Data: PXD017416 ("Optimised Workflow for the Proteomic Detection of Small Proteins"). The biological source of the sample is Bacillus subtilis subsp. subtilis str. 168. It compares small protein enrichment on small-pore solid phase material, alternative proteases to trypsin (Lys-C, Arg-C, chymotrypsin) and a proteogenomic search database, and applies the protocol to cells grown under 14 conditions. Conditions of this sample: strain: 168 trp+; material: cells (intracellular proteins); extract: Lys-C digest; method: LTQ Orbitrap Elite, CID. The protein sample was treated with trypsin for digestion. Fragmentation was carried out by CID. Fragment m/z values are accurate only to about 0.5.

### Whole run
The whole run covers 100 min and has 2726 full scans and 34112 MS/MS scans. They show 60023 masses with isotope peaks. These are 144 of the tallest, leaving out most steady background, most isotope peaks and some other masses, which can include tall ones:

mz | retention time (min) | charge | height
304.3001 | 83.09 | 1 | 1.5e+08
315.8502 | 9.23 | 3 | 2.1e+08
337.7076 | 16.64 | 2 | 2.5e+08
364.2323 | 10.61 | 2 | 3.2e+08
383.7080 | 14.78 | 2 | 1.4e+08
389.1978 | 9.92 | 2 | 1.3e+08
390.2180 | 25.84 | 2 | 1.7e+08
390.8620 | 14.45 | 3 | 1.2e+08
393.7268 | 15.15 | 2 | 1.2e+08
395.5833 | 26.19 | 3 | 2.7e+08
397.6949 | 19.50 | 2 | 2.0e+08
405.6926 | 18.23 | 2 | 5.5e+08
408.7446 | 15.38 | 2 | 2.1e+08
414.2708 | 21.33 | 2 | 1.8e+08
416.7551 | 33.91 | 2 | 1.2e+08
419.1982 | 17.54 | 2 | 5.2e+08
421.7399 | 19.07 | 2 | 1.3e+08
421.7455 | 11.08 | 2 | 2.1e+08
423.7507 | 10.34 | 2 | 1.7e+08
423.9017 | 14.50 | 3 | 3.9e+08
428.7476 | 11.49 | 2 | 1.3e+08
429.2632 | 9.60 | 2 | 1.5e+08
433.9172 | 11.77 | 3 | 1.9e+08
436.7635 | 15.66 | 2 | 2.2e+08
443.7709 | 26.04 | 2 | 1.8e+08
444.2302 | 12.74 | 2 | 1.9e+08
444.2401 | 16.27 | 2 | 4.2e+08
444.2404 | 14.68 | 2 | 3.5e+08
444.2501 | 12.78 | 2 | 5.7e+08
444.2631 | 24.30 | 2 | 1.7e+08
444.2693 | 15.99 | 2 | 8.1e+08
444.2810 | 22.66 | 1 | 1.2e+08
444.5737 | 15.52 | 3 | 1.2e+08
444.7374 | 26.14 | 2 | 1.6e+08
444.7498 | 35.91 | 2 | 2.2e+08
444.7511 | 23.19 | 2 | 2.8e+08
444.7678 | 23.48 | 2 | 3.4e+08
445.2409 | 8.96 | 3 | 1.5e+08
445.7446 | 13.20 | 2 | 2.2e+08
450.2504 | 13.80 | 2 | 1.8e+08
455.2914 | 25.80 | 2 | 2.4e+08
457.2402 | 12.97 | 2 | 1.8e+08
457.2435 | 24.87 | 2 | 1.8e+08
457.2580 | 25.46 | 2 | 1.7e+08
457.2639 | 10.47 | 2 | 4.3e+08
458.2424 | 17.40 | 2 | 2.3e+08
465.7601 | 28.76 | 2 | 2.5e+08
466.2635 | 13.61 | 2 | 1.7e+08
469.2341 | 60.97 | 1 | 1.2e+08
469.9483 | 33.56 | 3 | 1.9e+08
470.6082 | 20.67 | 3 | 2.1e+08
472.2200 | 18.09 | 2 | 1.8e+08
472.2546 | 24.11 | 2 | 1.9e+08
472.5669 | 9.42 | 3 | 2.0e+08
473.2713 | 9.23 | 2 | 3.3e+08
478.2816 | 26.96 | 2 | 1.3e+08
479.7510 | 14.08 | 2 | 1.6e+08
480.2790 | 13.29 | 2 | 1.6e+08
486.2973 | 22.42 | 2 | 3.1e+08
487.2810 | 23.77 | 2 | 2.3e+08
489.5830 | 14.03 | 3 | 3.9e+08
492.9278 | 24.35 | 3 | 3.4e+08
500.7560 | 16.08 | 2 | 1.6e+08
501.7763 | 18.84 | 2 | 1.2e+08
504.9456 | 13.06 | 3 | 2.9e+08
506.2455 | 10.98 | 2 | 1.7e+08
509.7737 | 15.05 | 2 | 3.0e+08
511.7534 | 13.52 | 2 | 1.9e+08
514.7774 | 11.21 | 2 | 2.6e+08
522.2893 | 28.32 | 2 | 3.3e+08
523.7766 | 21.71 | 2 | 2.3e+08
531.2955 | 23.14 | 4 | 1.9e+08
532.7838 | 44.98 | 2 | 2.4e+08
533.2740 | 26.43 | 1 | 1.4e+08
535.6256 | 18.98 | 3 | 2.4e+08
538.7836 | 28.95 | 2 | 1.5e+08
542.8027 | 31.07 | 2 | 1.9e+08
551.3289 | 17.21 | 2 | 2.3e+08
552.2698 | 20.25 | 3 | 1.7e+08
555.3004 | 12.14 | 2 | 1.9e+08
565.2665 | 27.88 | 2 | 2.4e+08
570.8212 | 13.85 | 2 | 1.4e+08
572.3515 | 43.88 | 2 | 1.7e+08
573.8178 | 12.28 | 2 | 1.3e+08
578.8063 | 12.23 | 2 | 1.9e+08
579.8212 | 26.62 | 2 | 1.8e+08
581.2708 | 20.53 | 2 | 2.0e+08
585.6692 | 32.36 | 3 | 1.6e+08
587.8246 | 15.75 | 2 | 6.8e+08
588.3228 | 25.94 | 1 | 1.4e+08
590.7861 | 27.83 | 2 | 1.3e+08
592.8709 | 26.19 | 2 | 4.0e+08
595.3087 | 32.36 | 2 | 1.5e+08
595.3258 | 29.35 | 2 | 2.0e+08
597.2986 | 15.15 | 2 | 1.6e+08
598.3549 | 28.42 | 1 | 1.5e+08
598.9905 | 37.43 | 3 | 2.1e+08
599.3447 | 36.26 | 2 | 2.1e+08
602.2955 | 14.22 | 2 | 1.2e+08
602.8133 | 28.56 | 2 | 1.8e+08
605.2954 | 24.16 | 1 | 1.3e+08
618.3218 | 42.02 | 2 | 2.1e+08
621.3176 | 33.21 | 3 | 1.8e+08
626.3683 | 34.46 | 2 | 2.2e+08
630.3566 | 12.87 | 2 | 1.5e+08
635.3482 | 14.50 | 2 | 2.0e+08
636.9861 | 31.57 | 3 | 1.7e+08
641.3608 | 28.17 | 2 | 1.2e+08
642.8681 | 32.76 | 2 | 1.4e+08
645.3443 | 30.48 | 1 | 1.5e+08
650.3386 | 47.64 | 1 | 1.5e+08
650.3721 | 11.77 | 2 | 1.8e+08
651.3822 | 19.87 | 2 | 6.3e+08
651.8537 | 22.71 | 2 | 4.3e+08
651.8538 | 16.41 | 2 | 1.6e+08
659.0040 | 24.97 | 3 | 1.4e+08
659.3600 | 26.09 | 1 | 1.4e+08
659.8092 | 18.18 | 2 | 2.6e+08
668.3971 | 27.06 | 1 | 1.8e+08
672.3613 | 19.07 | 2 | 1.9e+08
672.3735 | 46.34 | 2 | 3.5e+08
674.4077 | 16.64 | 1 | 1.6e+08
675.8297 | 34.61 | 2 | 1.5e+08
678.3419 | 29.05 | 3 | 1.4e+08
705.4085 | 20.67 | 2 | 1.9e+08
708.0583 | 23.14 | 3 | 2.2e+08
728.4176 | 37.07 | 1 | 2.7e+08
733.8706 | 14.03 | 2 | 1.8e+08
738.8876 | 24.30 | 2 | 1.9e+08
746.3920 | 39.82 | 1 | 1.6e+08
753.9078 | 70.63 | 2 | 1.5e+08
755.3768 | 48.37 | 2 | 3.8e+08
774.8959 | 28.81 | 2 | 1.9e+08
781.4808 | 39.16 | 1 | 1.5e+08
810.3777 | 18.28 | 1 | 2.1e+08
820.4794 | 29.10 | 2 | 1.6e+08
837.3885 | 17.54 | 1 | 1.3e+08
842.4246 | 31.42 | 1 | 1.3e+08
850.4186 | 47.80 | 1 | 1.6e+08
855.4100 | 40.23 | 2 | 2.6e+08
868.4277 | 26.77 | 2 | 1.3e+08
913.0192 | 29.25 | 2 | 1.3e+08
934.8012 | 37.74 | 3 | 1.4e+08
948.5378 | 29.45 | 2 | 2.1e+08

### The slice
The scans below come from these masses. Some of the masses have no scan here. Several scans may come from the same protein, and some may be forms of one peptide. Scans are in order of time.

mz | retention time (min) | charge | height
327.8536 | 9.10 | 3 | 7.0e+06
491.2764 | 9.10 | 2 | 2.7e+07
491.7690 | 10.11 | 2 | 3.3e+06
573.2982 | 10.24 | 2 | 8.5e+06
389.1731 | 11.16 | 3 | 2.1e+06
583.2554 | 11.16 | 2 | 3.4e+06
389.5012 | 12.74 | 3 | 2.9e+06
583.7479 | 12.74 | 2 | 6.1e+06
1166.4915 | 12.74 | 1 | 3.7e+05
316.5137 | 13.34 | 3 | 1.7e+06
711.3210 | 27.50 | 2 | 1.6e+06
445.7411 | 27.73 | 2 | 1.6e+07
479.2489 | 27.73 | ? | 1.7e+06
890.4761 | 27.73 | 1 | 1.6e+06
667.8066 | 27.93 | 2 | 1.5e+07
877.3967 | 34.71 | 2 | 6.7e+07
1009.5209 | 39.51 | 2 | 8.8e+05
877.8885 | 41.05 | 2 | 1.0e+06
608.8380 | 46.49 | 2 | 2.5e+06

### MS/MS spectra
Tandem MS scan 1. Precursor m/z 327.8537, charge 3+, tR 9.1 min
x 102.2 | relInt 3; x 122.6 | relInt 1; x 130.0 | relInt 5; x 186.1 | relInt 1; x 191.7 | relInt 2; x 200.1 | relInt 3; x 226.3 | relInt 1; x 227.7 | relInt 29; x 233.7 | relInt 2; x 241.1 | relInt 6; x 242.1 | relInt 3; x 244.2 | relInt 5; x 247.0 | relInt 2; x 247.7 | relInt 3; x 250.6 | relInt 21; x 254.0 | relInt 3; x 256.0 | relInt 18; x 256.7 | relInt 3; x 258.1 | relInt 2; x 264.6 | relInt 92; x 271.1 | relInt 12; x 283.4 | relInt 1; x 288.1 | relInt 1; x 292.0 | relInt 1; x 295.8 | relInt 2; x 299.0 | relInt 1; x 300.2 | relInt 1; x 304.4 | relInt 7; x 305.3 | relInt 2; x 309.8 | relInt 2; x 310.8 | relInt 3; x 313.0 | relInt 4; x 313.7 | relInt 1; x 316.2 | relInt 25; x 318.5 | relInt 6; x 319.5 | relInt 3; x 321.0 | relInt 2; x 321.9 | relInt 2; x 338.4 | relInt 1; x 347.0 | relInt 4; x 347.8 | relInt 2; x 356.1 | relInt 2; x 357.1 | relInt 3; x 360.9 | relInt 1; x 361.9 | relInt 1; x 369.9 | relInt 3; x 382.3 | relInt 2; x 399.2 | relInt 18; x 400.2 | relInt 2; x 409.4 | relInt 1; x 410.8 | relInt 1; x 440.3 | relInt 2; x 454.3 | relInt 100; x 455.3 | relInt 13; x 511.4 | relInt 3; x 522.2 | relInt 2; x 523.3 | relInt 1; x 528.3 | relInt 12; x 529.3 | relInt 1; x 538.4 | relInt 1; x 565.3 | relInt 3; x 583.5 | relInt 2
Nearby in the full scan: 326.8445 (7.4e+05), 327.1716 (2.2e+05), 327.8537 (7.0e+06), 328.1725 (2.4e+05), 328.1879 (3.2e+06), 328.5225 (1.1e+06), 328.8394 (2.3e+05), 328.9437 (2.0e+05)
Peptide matches: {"RNQEPLPK": 0.99}
Peak identities:
m/z 200.1: b3^2
m/z 227.7: y4^2
m/z 244.2: y2
m/z 256.0: b4-H2O^2 or b4-NH3^2
m/z 264.6: b4^2
m/z 271.1: b2
m/z 356.1: y6^2
m/z 399.2: b3
m/z 400.2: b3 M+1
m/z 454.3: y4
m/z 455.3: y4 M+1
m/z 528.3: b4
m/z 529.3: b4 M+1
m/z 565.3: y5-H2O
m/z 583.5: y5

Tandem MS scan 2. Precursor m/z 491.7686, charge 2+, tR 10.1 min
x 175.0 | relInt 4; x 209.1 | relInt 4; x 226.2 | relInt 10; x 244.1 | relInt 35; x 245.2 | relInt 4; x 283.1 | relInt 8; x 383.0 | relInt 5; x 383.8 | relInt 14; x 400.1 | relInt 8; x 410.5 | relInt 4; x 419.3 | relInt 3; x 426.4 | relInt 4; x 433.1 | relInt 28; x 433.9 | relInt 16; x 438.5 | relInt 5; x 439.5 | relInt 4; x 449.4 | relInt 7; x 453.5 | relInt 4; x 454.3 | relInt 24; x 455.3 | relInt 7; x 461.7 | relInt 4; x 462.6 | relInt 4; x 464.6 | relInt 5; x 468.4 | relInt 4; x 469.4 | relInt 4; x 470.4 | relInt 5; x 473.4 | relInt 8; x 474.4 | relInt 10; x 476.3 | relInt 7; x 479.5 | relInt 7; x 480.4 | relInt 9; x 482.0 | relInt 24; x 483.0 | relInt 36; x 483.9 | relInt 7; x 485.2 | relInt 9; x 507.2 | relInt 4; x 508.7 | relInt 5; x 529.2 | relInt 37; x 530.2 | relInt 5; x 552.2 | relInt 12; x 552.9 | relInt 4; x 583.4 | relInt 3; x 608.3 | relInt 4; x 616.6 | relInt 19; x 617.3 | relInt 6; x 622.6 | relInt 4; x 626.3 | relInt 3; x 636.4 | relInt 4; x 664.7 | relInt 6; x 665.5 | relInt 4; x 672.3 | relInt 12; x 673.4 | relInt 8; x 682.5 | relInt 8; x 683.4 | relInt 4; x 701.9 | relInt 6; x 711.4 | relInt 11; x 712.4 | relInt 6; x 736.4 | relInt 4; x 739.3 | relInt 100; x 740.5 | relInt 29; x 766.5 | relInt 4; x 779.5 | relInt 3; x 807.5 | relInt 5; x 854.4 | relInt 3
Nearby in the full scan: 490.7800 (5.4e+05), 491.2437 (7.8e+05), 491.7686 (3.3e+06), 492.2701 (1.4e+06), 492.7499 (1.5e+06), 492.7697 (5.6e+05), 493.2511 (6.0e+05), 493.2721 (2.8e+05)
Peptide matches: {"RNQ[+0.9840]EPLPK": 0.50, "RN[+0.9840]QEPLPK": 0.45}
Localization is not certain.
Peak identities (first sequence):
m/z 226.2: y2-H2O
m/z 244.1: y2
m/z 400.1: b3
m/z 454.3: y4
m/z 455.3: y4 M+1
m/z 483.0: p-H2O^2
m/z 529.2: b4
m/z 530.2: b4 M+1
m/z 608.3: b5-H2O
m/z 626.3: b5
m/z 739.3: b6
m/z 740.5: b6 M+1

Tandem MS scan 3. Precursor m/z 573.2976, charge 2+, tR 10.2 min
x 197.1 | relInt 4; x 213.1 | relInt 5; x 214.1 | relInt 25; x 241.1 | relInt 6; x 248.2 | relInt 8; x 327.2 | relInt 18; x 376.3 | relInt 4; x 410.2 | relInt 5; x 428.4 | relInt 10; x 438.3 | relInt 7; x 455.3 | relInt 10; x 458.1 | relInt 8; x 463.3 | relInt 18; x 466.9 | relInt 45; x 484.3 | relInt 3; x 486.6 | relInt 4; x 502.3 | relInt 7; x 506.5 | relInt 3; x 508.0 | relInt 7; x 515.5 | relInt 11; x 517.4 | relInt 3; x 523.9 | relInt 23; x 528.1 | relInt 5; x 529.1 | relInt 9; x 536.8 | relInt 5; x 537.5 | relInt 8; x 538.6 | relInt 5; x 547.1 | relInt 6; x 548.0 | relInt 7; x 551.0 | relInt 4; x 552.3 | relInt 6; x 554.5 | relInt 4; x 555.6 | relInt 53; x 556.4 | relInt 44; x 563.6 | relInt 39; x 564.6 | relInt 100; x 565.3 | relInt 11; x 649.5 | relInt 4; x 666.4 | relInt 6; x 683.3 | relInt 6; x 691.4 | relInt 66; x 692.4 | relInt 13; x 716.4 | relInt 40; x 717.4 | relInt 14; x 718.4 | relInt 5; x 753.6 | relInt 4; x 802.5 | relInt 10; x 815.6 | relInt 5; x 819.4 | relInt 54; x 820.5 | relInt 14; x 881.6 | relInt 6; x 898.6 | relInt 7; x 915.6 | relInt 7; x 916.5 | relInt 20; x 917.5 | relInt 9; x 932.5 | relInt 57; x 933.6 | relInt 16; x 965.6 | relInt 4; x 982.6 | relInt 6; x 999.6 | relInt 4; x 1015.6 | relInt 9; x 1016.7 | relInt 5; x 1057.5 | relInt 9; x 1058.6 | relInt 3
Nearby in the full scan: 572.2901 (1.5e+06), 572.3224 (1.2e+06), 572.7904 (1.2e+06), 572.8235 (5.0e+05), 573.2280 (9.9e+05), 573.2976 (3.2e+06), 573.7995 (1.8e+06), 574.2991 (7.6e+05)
Peptide matches: {"VNLQNNSQTK": 0.99}
Peak identities:
m/z 197.1: b2-NH3
m/z 214.1: b2
m/z 248.2: y2
m/z 327.2: b3
m/z 376.3: y3
m/z 410.2: y7^2
m/z 438.3: b4-NH3
m/z 455.3: b4
m/z 463.3: y4
m/z 466.9: y8^2
m/z 523.9: y9^2
m/z 552.3: b5-NH3
m/z 564.6: p-H2O^2
m/z 666.4: b6-NH3
m/z 683.3: b6
m/z 691.4: y6
m/z 692.4: y6 M+1
m/z 802.5: y7-NH3
m/z 819.4: y7
m/z 820.5: y7 M+1
m/z 898.6: b8
m/z 915.6: y8-NH3
m/z 932.5: y8
m/z 933.6: y8 M+1
m/z 999.6: b9

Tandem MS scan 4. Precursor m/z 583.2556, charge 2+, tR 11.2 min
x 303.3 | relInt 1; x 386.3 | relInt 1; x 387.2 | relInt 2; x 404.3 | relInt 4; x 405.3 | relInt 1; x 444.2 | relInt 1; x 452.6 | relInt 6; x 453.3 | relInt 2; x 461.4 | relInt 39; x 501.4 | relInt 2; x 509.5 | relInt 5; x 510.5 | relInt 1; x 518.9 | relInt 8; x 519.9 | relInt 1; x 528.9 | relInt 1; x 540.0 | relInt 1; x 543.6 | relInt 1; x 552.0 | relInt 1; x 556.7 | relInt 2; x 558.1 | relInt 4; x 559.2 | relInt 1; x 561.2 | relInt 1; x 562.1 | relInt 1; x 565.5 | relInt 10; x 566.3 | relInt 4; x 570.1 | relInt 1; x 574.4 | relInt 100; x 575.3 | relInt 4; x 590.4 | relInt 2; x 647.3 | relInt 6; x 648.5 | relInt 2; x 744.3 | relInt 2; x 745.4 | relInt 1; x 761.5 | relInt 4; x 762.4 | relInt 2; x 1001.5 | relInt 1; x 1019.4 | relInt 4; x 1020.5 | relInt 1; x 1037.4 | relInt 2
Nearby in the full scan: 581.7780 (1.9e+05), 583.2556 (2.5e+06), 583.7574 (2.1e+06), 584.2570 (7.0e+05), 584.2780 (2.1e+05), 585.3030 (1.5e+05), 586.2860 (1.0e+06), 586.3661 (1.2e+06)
Peptide matches: {"EDC[+57.0215]NGWTRK": 0.99}
Peak identities:
m/z 404.3: y3
m/z 461.4: y7^2
m/z 518.9: y8^2
m/z 558.1: b5-H2O
m/z 574.4: p-H2O^2
m/z 647.3: y5
m/z 648.5: y5 M+1
m/z 761.5: y6
m/z 762.4: y6 M+1

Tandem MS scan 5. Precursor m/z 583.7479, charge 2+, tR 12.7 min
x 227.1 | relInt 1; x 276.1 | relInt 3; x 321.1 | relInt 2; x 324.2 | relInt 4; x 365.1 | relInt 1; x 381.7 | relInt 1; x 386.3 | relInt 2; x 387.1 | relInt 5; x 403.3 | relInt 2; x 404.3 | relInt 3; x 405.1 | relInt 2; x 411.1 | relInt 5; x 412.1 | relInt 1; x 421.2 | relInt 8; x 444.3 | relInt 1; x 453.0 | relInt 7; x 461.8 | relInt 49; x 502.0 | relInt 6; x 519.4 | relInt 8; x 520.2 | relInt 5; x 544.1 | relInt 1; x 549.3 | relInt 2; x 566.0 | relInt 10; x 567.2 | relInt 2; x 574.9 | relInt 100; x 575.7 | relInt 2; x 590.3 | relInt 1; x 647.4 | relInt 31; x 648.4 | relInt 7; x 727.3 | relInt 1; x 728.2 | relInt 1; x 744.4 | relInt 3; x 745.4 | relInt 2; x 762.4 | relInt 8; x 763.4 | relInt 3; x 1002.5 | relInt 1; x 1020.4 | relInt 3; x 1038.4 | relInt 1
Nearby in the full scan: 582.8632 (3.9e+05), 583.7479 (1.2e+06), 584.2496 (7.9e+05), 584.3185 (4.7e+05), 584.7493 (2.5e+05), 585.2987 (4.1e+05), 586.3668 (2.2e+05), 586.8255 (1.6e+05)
Against scan 4, this peptide measures about 0.98 Da heavier. The peaks in common include that scan's y3, y5, y7^2 and y8^2.
Peptide matches: {"EDC[+57.0215]N[+0.9840]GWTRK": 0.99}
Peak identities:
m/z 227.1: b2-H2O
m/z 324.2: y5^2
m/z 387.1: b3-H2O
m/z 404.3: y3
m/z 405.1: b3
m/z 461.8: y7^2
m/z 519.4: y8^2
m/z 520.2: b4
m/z 574.9: p-H2O^2
m/z 647.4: y5
m/z 648.4: y5 M+1
m/z 744.4: y6-H2O
m/z 762.4: y6
m/z 763.4: y6 M+1
m/z 1020.4: b8

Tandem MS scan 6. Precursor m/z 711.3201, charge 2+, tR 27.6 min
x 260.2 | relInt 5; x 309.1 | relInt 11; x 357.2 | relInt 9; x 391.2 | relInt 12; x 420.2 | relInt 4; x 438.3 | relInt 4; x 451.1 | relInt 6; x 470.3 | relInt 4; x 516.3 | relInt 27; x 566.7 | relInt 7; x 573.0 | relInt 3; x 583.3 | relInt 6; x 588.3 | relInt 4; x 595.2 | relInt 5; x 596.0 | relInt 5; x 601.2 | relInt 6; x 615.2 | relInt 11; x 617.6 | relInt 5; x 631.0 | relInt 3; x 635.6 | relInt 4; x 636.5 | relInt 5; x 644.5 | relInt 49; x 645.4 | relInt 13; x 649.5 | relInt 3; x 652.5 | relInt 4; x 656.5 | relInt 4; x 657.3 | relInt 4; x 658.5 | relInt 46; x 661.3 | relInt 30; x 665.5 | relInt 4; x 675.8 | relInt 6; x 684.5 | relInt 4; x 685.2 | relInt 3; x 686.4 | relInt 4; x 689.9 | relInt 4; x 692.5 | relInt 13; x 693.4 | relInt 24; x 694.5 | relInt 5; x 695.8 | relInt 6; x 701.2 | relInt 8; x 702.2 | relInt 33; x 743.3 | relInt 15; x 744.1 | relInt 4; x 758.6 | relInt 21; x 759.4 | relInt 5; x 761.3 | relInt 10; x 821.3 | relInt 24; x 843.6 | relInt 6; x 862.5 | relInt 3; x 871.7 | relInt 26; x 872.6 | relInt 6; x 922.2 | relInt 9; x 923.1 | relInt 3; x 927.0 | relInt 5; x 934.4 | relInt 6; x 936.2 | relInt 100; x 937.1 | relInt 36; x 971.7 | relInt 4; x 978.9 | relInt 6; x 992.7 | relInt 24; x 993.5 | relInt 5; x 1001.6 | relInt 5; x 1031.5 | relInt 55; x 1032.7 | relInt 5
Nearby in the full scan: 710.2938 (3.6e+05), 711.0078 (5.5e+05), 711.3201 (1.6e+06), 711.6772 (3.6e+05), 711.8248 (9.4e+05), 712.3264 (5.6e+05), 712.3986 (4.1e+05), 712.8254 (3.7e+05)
Peptide matches: {"SSDTPLC[+57.0215]PLC[+57.0215]GSK": 0.99}
Peak identities:
m/z 391.2: b4
m/z 451.1: y4
m/z 470.3: b5-H2O
m/z 516.3: y9^2
m/z 566.7: y10^2
m/z 583.3: b6-H2O
m/z 601.2: b6
m/z 661.3: y6
m/z 702.2: p-H2O^2
m/z 743.3: b7-H2O
m/z 744.1: b7-H2O M+1
m/z 761.3: b7
m/z 821.3: y7
m/z 934.4: y8
m/z 1031.5: y9
m/z 1032.7: y9 M+1

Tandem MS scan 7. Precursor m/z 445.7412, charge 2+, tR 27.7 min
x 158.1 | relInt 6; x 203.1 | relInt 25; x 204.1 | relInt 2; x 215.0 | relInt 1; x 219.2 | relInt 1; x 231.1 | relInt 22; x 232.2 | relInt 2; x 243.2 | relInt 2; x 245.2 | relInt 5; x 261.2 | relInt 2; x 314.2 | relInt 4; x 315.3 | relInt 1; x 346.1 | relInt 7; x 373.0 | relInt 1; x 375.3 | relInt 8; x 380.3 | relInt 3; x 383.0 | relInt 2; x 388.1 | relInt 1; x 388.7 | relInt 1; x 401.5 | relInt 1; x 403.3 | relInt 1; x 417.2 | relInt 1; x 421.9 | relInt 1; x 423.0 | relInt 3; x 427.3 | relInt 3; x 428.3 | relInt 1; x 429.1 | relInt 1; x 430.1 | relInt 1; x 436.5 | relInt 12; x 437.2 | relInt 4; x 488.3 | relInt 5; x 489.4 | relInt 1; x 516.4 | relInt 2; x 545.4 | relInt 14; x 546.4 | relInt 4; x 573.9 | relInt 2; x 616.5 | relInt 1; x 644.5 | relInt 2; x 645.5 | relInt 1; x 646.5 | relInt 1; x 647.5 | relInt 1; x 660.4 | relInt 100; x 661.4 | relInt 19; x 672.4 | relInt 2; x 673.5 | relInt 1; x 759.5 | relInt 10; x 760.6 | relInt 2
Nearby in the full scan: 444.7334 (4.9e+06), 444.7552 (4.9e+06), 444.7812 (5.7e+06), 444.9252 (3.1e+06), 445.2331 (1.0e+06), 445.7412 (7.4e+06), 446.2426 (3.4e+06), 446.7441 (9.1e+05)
Peptide matches: {"MVDGIRSL": 0.99}
Peak identities:
m/z 203.1: a2
m/z 231.1: b2
m/z 346.1: b3
m/z 375.3: y3
m/z 436.5: p-H2O^2
m/z 516.4: b5
m/z 545.4: y5
m/z 546.4: y5 M+1
m/z 660.4: y6
m/z 661.4: y6 M+1
m/z 672.4: b6
m/z 673.5: b6 M+1
m/z 759.5: y7 or b7

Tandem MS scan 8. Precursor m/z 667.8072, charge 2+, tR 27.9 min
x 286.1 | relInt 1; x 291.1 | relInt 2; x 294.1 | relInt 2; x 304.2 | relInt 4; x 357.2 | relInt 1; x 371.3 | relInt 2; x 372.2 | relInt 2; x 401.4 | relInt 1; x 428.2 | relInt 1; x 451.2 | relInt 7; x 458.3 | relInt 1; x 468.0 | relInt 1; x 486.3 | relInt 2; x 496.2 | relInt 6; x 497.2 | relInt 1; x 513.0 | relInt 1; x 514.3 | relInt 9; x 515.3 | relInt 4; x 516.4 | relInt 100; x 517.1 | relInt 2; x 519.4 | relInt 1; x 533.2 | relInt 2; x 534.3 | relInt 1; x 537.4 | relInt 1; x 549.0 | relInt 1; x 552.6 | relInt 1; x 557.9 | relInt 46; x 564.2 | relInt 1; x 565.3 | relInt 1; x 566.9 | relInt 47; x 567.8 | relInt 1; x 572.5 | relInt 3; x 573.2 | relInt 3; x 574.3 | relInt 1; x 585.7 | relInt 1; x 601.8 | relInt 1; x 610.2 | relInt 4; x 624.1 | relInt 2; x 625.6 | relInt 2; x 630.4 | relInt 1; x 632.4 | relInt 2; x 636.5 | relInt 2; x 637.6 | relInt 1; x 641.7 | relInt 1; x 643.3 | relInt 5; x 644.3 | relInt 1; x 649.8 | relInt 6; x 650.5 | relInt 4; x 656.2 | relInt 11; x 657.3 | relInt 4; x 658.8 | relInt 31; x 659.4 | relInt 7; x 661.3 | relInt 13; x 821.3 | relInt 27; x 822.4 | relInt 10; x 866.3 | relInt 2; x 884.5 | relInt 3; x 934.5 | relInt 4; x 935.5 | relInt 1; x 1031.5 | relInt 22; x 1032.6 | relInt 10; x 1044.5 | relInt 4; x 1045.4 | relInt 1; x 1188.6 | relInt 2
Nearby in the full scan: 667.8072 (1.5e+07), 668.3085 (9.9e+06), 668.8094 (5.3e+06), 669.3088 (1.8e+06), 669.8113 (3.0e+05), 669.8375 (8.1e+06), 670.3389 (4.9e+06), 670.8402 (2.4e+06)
Against scan 6, the neutral mass is about 87.03 Da lighter. Shared peaks include scan 6's y4, y6, y7, y8, y9, y9^2 and y10^2. Moved by the same mass: scan 6's b4 to 304.2 (b3 here), b6 to 514.3 (b5 here).
Peptide matches: {"SDTPLC[+57.0215]PLC[+57.0215]GSK": 0.99}
Peak identities:
m/z 291.1: y3
m/z 304.2: b3
m/z 451.2: y4
m/z 486.3: a5
m/z 496.2: b5-H2O
m/z 497.2: b5-H2O M+1
m/z 514.3: b5
m/z 515.3: b5 M+1
m/z 516.4: y9^2
m/z 557.9: y10-H2O^2
m/z 566.9: y10^2
m/z 643.3: y6-H2O
m/z 656.2: b6-H2O
m/z 657.3: b6-H2O M+1
m/z 658.8: p-H2O^2
m/z 661.3: y6
m/z 821.3: y7
m/z 822.4: y7 M+1
m/z 884.5: b8
m/z 934.5: y8
m/z 935.5: y8 M+1
m/z 1031.5: y9
m/z 1032.6: y9 M+1
m/z 1044.5: b9
m/z 1045.4: b9 M+1
m/z 1188.6: b11

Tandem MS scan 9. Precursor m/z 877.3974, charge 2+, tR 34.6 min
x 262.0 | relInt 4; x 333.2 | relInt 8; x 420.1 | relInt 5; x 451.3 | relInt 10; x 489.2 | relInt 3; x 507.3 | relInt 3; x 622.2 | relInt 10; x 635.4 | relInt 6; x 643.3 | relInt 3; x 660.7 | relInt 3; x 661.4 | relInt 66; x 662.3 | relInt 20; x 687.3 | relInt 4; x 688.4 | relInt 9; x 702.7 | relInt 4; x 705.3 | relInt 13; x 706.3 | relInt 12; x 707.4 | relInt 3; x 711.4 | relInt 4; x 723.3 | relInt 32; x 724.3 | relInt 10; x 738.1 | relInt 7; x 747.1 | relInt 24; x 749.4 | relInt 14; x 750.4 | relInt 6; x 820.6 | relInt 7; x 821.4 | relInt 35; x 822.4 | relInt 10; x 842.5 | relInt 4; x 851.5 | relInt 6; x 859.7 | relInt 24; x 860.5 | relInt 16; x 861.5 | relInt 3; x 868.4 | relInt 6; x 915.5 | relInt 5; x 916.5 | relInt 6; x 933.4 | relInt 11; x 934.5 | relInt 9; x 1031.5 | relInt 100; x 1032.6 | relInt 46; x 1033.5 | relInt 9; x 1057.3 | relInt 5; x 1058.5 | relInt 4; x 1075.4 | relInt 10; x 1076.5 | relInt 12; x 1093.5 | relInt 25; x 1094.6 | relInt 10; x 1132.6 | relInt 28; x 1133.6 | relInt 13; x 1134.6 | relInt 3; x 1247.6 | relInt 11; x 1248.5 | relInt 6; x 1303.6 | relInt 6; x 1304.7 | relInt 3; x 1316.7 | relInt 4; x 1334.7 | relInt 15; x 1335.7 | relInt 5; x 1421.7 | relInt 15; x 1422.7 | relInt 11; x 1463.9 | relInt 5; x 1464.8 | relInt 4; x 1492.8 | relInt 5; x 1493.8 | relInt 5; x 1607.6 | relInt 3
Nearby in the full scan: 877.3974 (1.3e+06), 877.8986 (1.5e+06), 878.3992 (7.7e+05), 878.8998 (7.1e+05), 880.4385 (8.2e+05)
Against scan 6, this peptide measures about 332.15 Da heavier. Shared peaks include scan 6's y4, y6, y7, y8 and y9. Shifted by that mass: that scan's b4 to 723.3 (b7 here), b6 to 933.4 (b9 here), b7 to 1093.5 (b10 here).
Peptide matches: {"NFASSDTPLC[+57.0215]PLC[+57.0215]GSK": 0.99}
Peak identities:
m/z 262.0: b2
m/z 333.2: b3
m/z 420.1: b4
m/z 451.3: y4
m/z 489.2: b5-H2O
m/z 507.3: b5
m/z 622.2: b6
m/z 643.3: y6-H2O
m/z 661.4: y6
m/z 662.3: y6 M+1
m/z 705.3: b7-H2O
m/z 711.4: y13^2
m/z 723.3: b7
m/z 724.3: b7 M+1
m/z 747.1: y14^2
m/z 821.4: y7
m/z 822.4: y7 M+1
m/z 868.4: p-H2O^2
m/z 915.5: b9-H2O
m/z 933.4: b9
m/z 934.5: y8
m/z 1031.5: y9
m/z 1032.6: y9 M+1
m/z 1075.4: b10-H2O
m/z 1076.5: b10-NH3
m/z 1093.5: b10
m/z 1094.6: b10 M+1
m/z 1132.6: y10
m/z 1133.6: y10 M+1
m/z 1247.6: y11
m/z 1248.5: y11 M+1
m/z 1303.6: b12
m/z 1304.7: b12 M+1
m/z 1316.7: y12-H2O
m/z 1334.7: y12
m/z 1335.7: y12 M+1
m/z 1421.7: y13
m/z 1422.7: y13 M+1
m/z 1607.6: b15

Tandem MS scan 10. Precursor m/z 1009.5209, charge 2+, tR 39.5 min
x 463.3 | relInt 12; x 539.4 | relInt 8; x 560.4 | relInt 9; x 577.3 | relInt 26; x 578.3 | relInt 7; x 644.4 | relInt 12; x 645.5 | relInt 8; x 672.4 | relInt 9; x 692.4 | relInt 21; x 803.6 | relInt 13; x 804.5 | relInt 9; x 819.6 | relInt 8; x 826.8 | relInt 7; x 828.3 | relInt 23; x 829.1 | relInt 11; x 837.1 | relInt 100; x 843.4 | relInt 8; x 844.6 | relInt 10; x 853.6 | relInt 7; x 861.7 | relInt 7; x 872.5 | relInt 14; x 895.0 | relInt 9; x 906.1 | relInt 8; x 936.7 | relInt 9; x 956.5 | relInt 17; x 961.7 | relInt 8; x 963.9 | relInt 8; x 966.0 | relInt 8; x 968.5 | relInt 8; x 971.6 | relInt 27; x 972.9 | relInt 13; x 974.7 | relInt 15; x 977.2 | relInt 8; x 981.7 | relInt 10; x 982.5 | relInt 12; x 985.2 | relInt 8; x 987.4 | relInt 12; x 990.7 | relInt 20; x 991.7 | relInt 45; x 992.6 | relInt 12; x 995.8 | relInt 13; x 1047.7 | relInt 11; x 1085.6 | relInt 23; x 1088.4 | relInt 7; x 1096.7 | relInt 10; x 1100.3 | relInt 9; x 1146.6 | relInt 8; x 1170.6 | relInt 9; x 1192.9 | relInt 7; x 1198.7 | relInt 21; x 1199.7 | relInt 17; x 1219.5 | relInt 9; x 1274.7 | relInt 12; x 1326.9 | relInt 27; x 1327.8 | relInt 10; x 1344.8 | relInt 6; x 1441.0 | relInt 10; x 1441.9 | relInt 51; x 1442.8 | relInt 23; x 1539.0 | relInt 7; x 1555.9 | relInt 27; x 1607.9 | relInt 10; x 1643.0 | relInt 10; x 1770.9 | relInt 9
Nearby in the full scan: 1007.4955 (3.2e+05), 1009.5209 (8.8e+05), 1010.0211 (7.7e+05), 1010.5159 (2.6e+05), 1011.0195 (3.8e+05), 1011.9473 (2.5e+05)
Against scan 3, the neutral mass is about 872.45 Da heavier. Recurring here: scan 3's y4. Moved by the same mass: scan 3's b6 to 1555.9 (b14 here), b8 to 1770.9 (b16 here).
Peptide matches: {"MVDGIRSLVNLQNN[+0.9840]SQTK": 0.55, "MVDGIRSLVNLQN[+0.9840]NSQTK": 0.40}
Localization is not certain.
Peak identities (first sequence):
m/z 463.3: y4
m/z 560.4: y5-H2O
m/z 644.4: a6
m/z 672.4: b6
m/z 692.4: y6
m/z 837.1: y15^2
m/z 844.6: a8
m/z 872.5: b8
m/z 936.7: b17^2
m/z 971.6: b9
m/z 1047.7: y9
m/z 1085.6: b10
m/z 1146.6: y10
m/z 1198.7: b11
m/z 1199.7: b11 M+1
m/z 1326.9: b12
m/z 1327.8: b12 M+1
m/z 1441.0: b13
m/z 1539.0: b14-NH3
m/z 1555.9: b14
m/z 1643.0: b15
m/z 1770.9: b16

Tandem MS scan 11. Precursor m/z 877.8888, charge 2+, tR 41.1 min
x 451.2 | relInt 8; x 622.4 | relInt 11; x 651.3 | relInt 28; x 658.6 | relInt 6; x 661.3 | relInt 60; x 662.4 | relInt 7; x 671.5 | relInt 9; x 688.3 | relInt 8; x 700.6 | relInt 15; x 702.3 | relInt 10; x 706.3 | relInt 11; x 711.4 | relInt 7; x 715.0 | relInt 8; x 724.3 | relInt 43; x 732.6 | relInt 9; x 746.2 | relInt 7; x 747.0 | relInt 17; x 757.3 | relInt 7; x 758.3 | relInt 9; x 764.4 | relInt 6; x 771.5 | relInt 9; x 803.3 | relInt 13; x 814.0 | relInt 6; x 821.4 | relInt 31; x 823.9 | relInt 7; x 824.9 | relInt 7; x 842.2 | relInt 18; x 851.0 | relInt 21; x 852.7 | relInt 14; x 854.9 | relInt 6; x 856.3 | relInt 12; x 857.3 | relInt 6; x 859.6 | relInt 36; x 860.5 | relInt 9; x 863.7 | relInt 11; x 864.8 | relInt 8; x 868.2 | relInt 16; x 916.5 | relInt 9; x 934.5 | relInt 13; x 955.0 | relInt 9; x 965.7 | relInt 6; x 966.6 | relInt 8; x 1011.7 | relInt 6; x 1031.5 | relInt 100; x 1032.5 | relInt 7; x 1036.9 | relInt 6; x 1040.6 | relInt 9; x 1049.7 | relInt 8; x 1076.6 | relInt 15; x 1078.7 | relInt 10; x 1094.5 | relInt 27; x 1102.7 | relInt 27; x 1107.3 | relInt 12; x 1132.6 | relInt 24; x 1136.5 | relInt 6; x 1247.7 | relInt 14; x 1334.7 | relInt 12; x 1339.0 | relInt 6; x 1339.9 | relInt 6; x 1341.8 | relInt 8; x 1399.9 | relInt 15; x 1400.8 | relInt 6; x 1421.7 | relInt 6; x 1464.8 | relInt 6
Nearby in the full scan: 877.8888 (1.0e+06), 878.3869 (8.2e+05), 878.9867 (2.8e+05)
Relative to scan 9, this peptide measures about 0.98 Da heavier. Recurring here: scan 9's y6, y9, y10, y11, y12, y13, y13^2 and y14^2.
Peptide matches: {"N[+0.9840]FASSDTPLC[+57.0215]PLC[+57.0215]GSK": 0.98}
Peak identities:
m/z 451.2: y4
m/z 661.3: y6
m/z 662.4: y6 M+1
m/z 706.3: b7-H2O
m/z 711.4: y13^2
m/z 724.3: b7
m/z 747.0: y14^2
m/z 803.3: b8-H2O or y7-H2O
m/z 821.4: y7 or b8
m/z 916.5: y8-H2O or b9-H2O
m/z 934.5: y8 or b9
m/z 1031.5: y9
m/z 1032.5: y9 M+1
m/z 1094.5: b10
m/z 1132.6: y10
m/z 1247.7: y11
m/z 1334.7: y12
m/z 1421.7: y13
m/z 1464.8: b13

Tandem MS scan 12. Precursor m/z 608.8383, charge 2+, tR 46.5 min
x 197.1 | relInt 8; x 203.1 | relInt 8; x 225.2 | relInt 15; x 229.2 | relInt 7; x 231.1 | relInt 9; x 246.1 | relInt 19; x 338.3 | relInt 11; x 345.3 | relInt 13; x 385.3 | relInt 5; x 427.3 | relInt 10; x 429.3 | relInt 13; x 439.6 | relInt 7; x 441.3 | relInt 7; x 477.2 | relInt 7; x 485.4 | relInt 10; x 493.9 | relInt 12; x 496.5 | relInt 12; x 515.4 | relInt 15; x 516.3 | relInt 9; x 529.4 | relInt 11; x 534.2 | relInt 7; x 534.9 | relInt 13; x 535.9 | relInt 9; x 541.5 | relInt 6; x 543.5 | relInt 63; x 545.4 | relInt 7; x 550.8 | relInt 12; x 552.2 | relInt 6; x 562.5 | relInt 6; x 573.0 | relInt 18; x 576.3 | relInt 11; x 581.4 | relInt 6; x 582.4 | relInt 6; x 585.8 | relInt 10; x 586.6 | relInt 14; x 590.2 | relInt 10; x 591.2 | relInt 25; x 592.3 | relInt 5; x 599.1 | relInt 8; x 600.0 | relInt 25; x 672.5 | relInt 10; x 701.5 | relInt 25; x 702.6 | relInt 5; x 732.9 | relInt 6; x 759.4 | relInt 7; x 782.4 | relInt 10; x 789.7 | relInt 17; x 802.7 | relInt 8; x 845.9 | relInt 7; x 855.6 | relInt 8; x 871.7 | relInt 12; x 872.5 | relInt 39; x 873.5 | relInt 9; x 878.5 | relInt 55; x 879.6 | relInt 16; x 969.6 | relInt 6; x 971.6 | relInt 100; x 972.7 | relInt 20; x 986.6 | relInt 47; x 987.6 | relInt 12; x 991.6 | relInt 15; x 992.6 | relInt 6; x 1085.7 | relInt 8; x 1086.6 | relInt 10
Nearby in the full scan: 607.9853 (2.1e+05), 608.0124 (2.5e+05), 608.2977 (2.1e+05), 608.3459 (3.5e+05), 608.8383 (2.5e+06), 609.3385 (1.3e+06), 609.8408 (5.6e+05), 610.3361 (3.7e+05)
Against scan 7, the neutral mass is about 326.19 Da heavier. Shared peaks include scan 7's b2 and b6. Moved by the same mass: scan 7's y3 to 701.5 (y6 here), y5 to 871.7 (y8 here), y6 to 986.6 (y9 here).
Peptide matches: {"MVDGIRSLVNL": 0.99}
Peak identities:
m/z 203.1: a2
m/z 229.2: y2-NH3
m/z 231.1: b2
m/z 246.1: y2
m/z 345.3: y3
m/z 385.3: b4-H2O
m/z 441.3: y4-NH3
m/z 493.9: y9^2
m/z 543.5: y10^2 or b10^2
m/z 545.4: y5
m/z 600.0: p-H2O^2
m/z 672.5: b6
m/z 701.5: y6
m/z 702.6: y6 M+1
m/z 759.4: b7
m/z 855.6: b8-NH3
m/z 871.7: y8
m/z 872.5: b8
m/z 873.5: b8 M+1
m/z 969.6: y9-NH3
m/z 971.6: b9
m/z 972.7: b9 M+1
m/z 986.6: y9
m/z 987.6: y9 M+1
m/z 1085.7: y10

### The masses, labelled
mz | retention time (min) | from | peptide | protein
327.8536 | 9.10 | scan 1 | RNQEPLPK | ydjO
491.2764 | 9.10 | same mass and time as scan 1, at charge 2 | RNQEPLPK | ydjO
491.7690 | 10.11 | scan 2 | RNQ[+0.9840]EPLPK (site uncertain) | ydjO
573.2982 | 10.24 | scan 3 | VNLQNNSQTK | ydjO
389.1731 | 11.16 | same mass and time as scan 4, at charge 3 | EDC[+57.0215]NGWTRK | ydjO
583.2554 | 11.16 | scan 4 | EDC[+57.0215]NGWTRK | ydjO
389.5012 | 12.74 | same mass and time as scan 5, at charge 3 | EDC[+57.0215]N[+0.9840]GWTRK | ydjO
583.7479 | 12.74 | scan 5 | EDC[+57.0215]N[+0.9840]GWTRK | ydjO
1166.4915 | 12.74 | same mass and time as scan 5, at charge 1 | EDC[+57.0215]N[+0.9840]GWTRK | ydjO
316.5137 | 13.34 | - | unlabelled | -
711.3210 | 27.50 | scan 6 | SSDTPLC[+57.0215]PLC[+57.0215]GSK | ydjO
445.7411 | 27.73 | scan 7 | MVDGIRSL | ydjO
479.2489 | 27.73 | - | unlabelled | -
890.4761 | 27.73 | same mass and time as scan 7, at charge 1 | MVDGIRSL | ydjO
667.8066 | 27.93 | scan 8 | SDTPLC[+57.0215]PLC[+57.0215]GSK | ydjO
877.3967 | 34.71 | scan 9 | NFASSDTPLC[+57.0215]PLC[+57.0215]GSK | ydjO
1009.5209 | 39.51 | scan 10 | MVDGIRSLVNLQNN[+0.9840]SQTK (site uncertain) | ydjO
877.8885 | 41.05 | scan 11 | N[+0.9840]FASSDTPLC[+57.0215]PLC[+57.0215]GSK | ydjO
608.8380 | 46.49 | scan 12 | MVDGIRSLVNL | ydjO

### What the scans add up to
- Scans 1, 2, 3, 4, 5, 6, 7, 8, 9, 10, 11 and 12: 9 peptides of Uncharacterized protein YdjO (ydjO, O34759). These scans cover residues 7-14 and 25-67 of its 69 residues.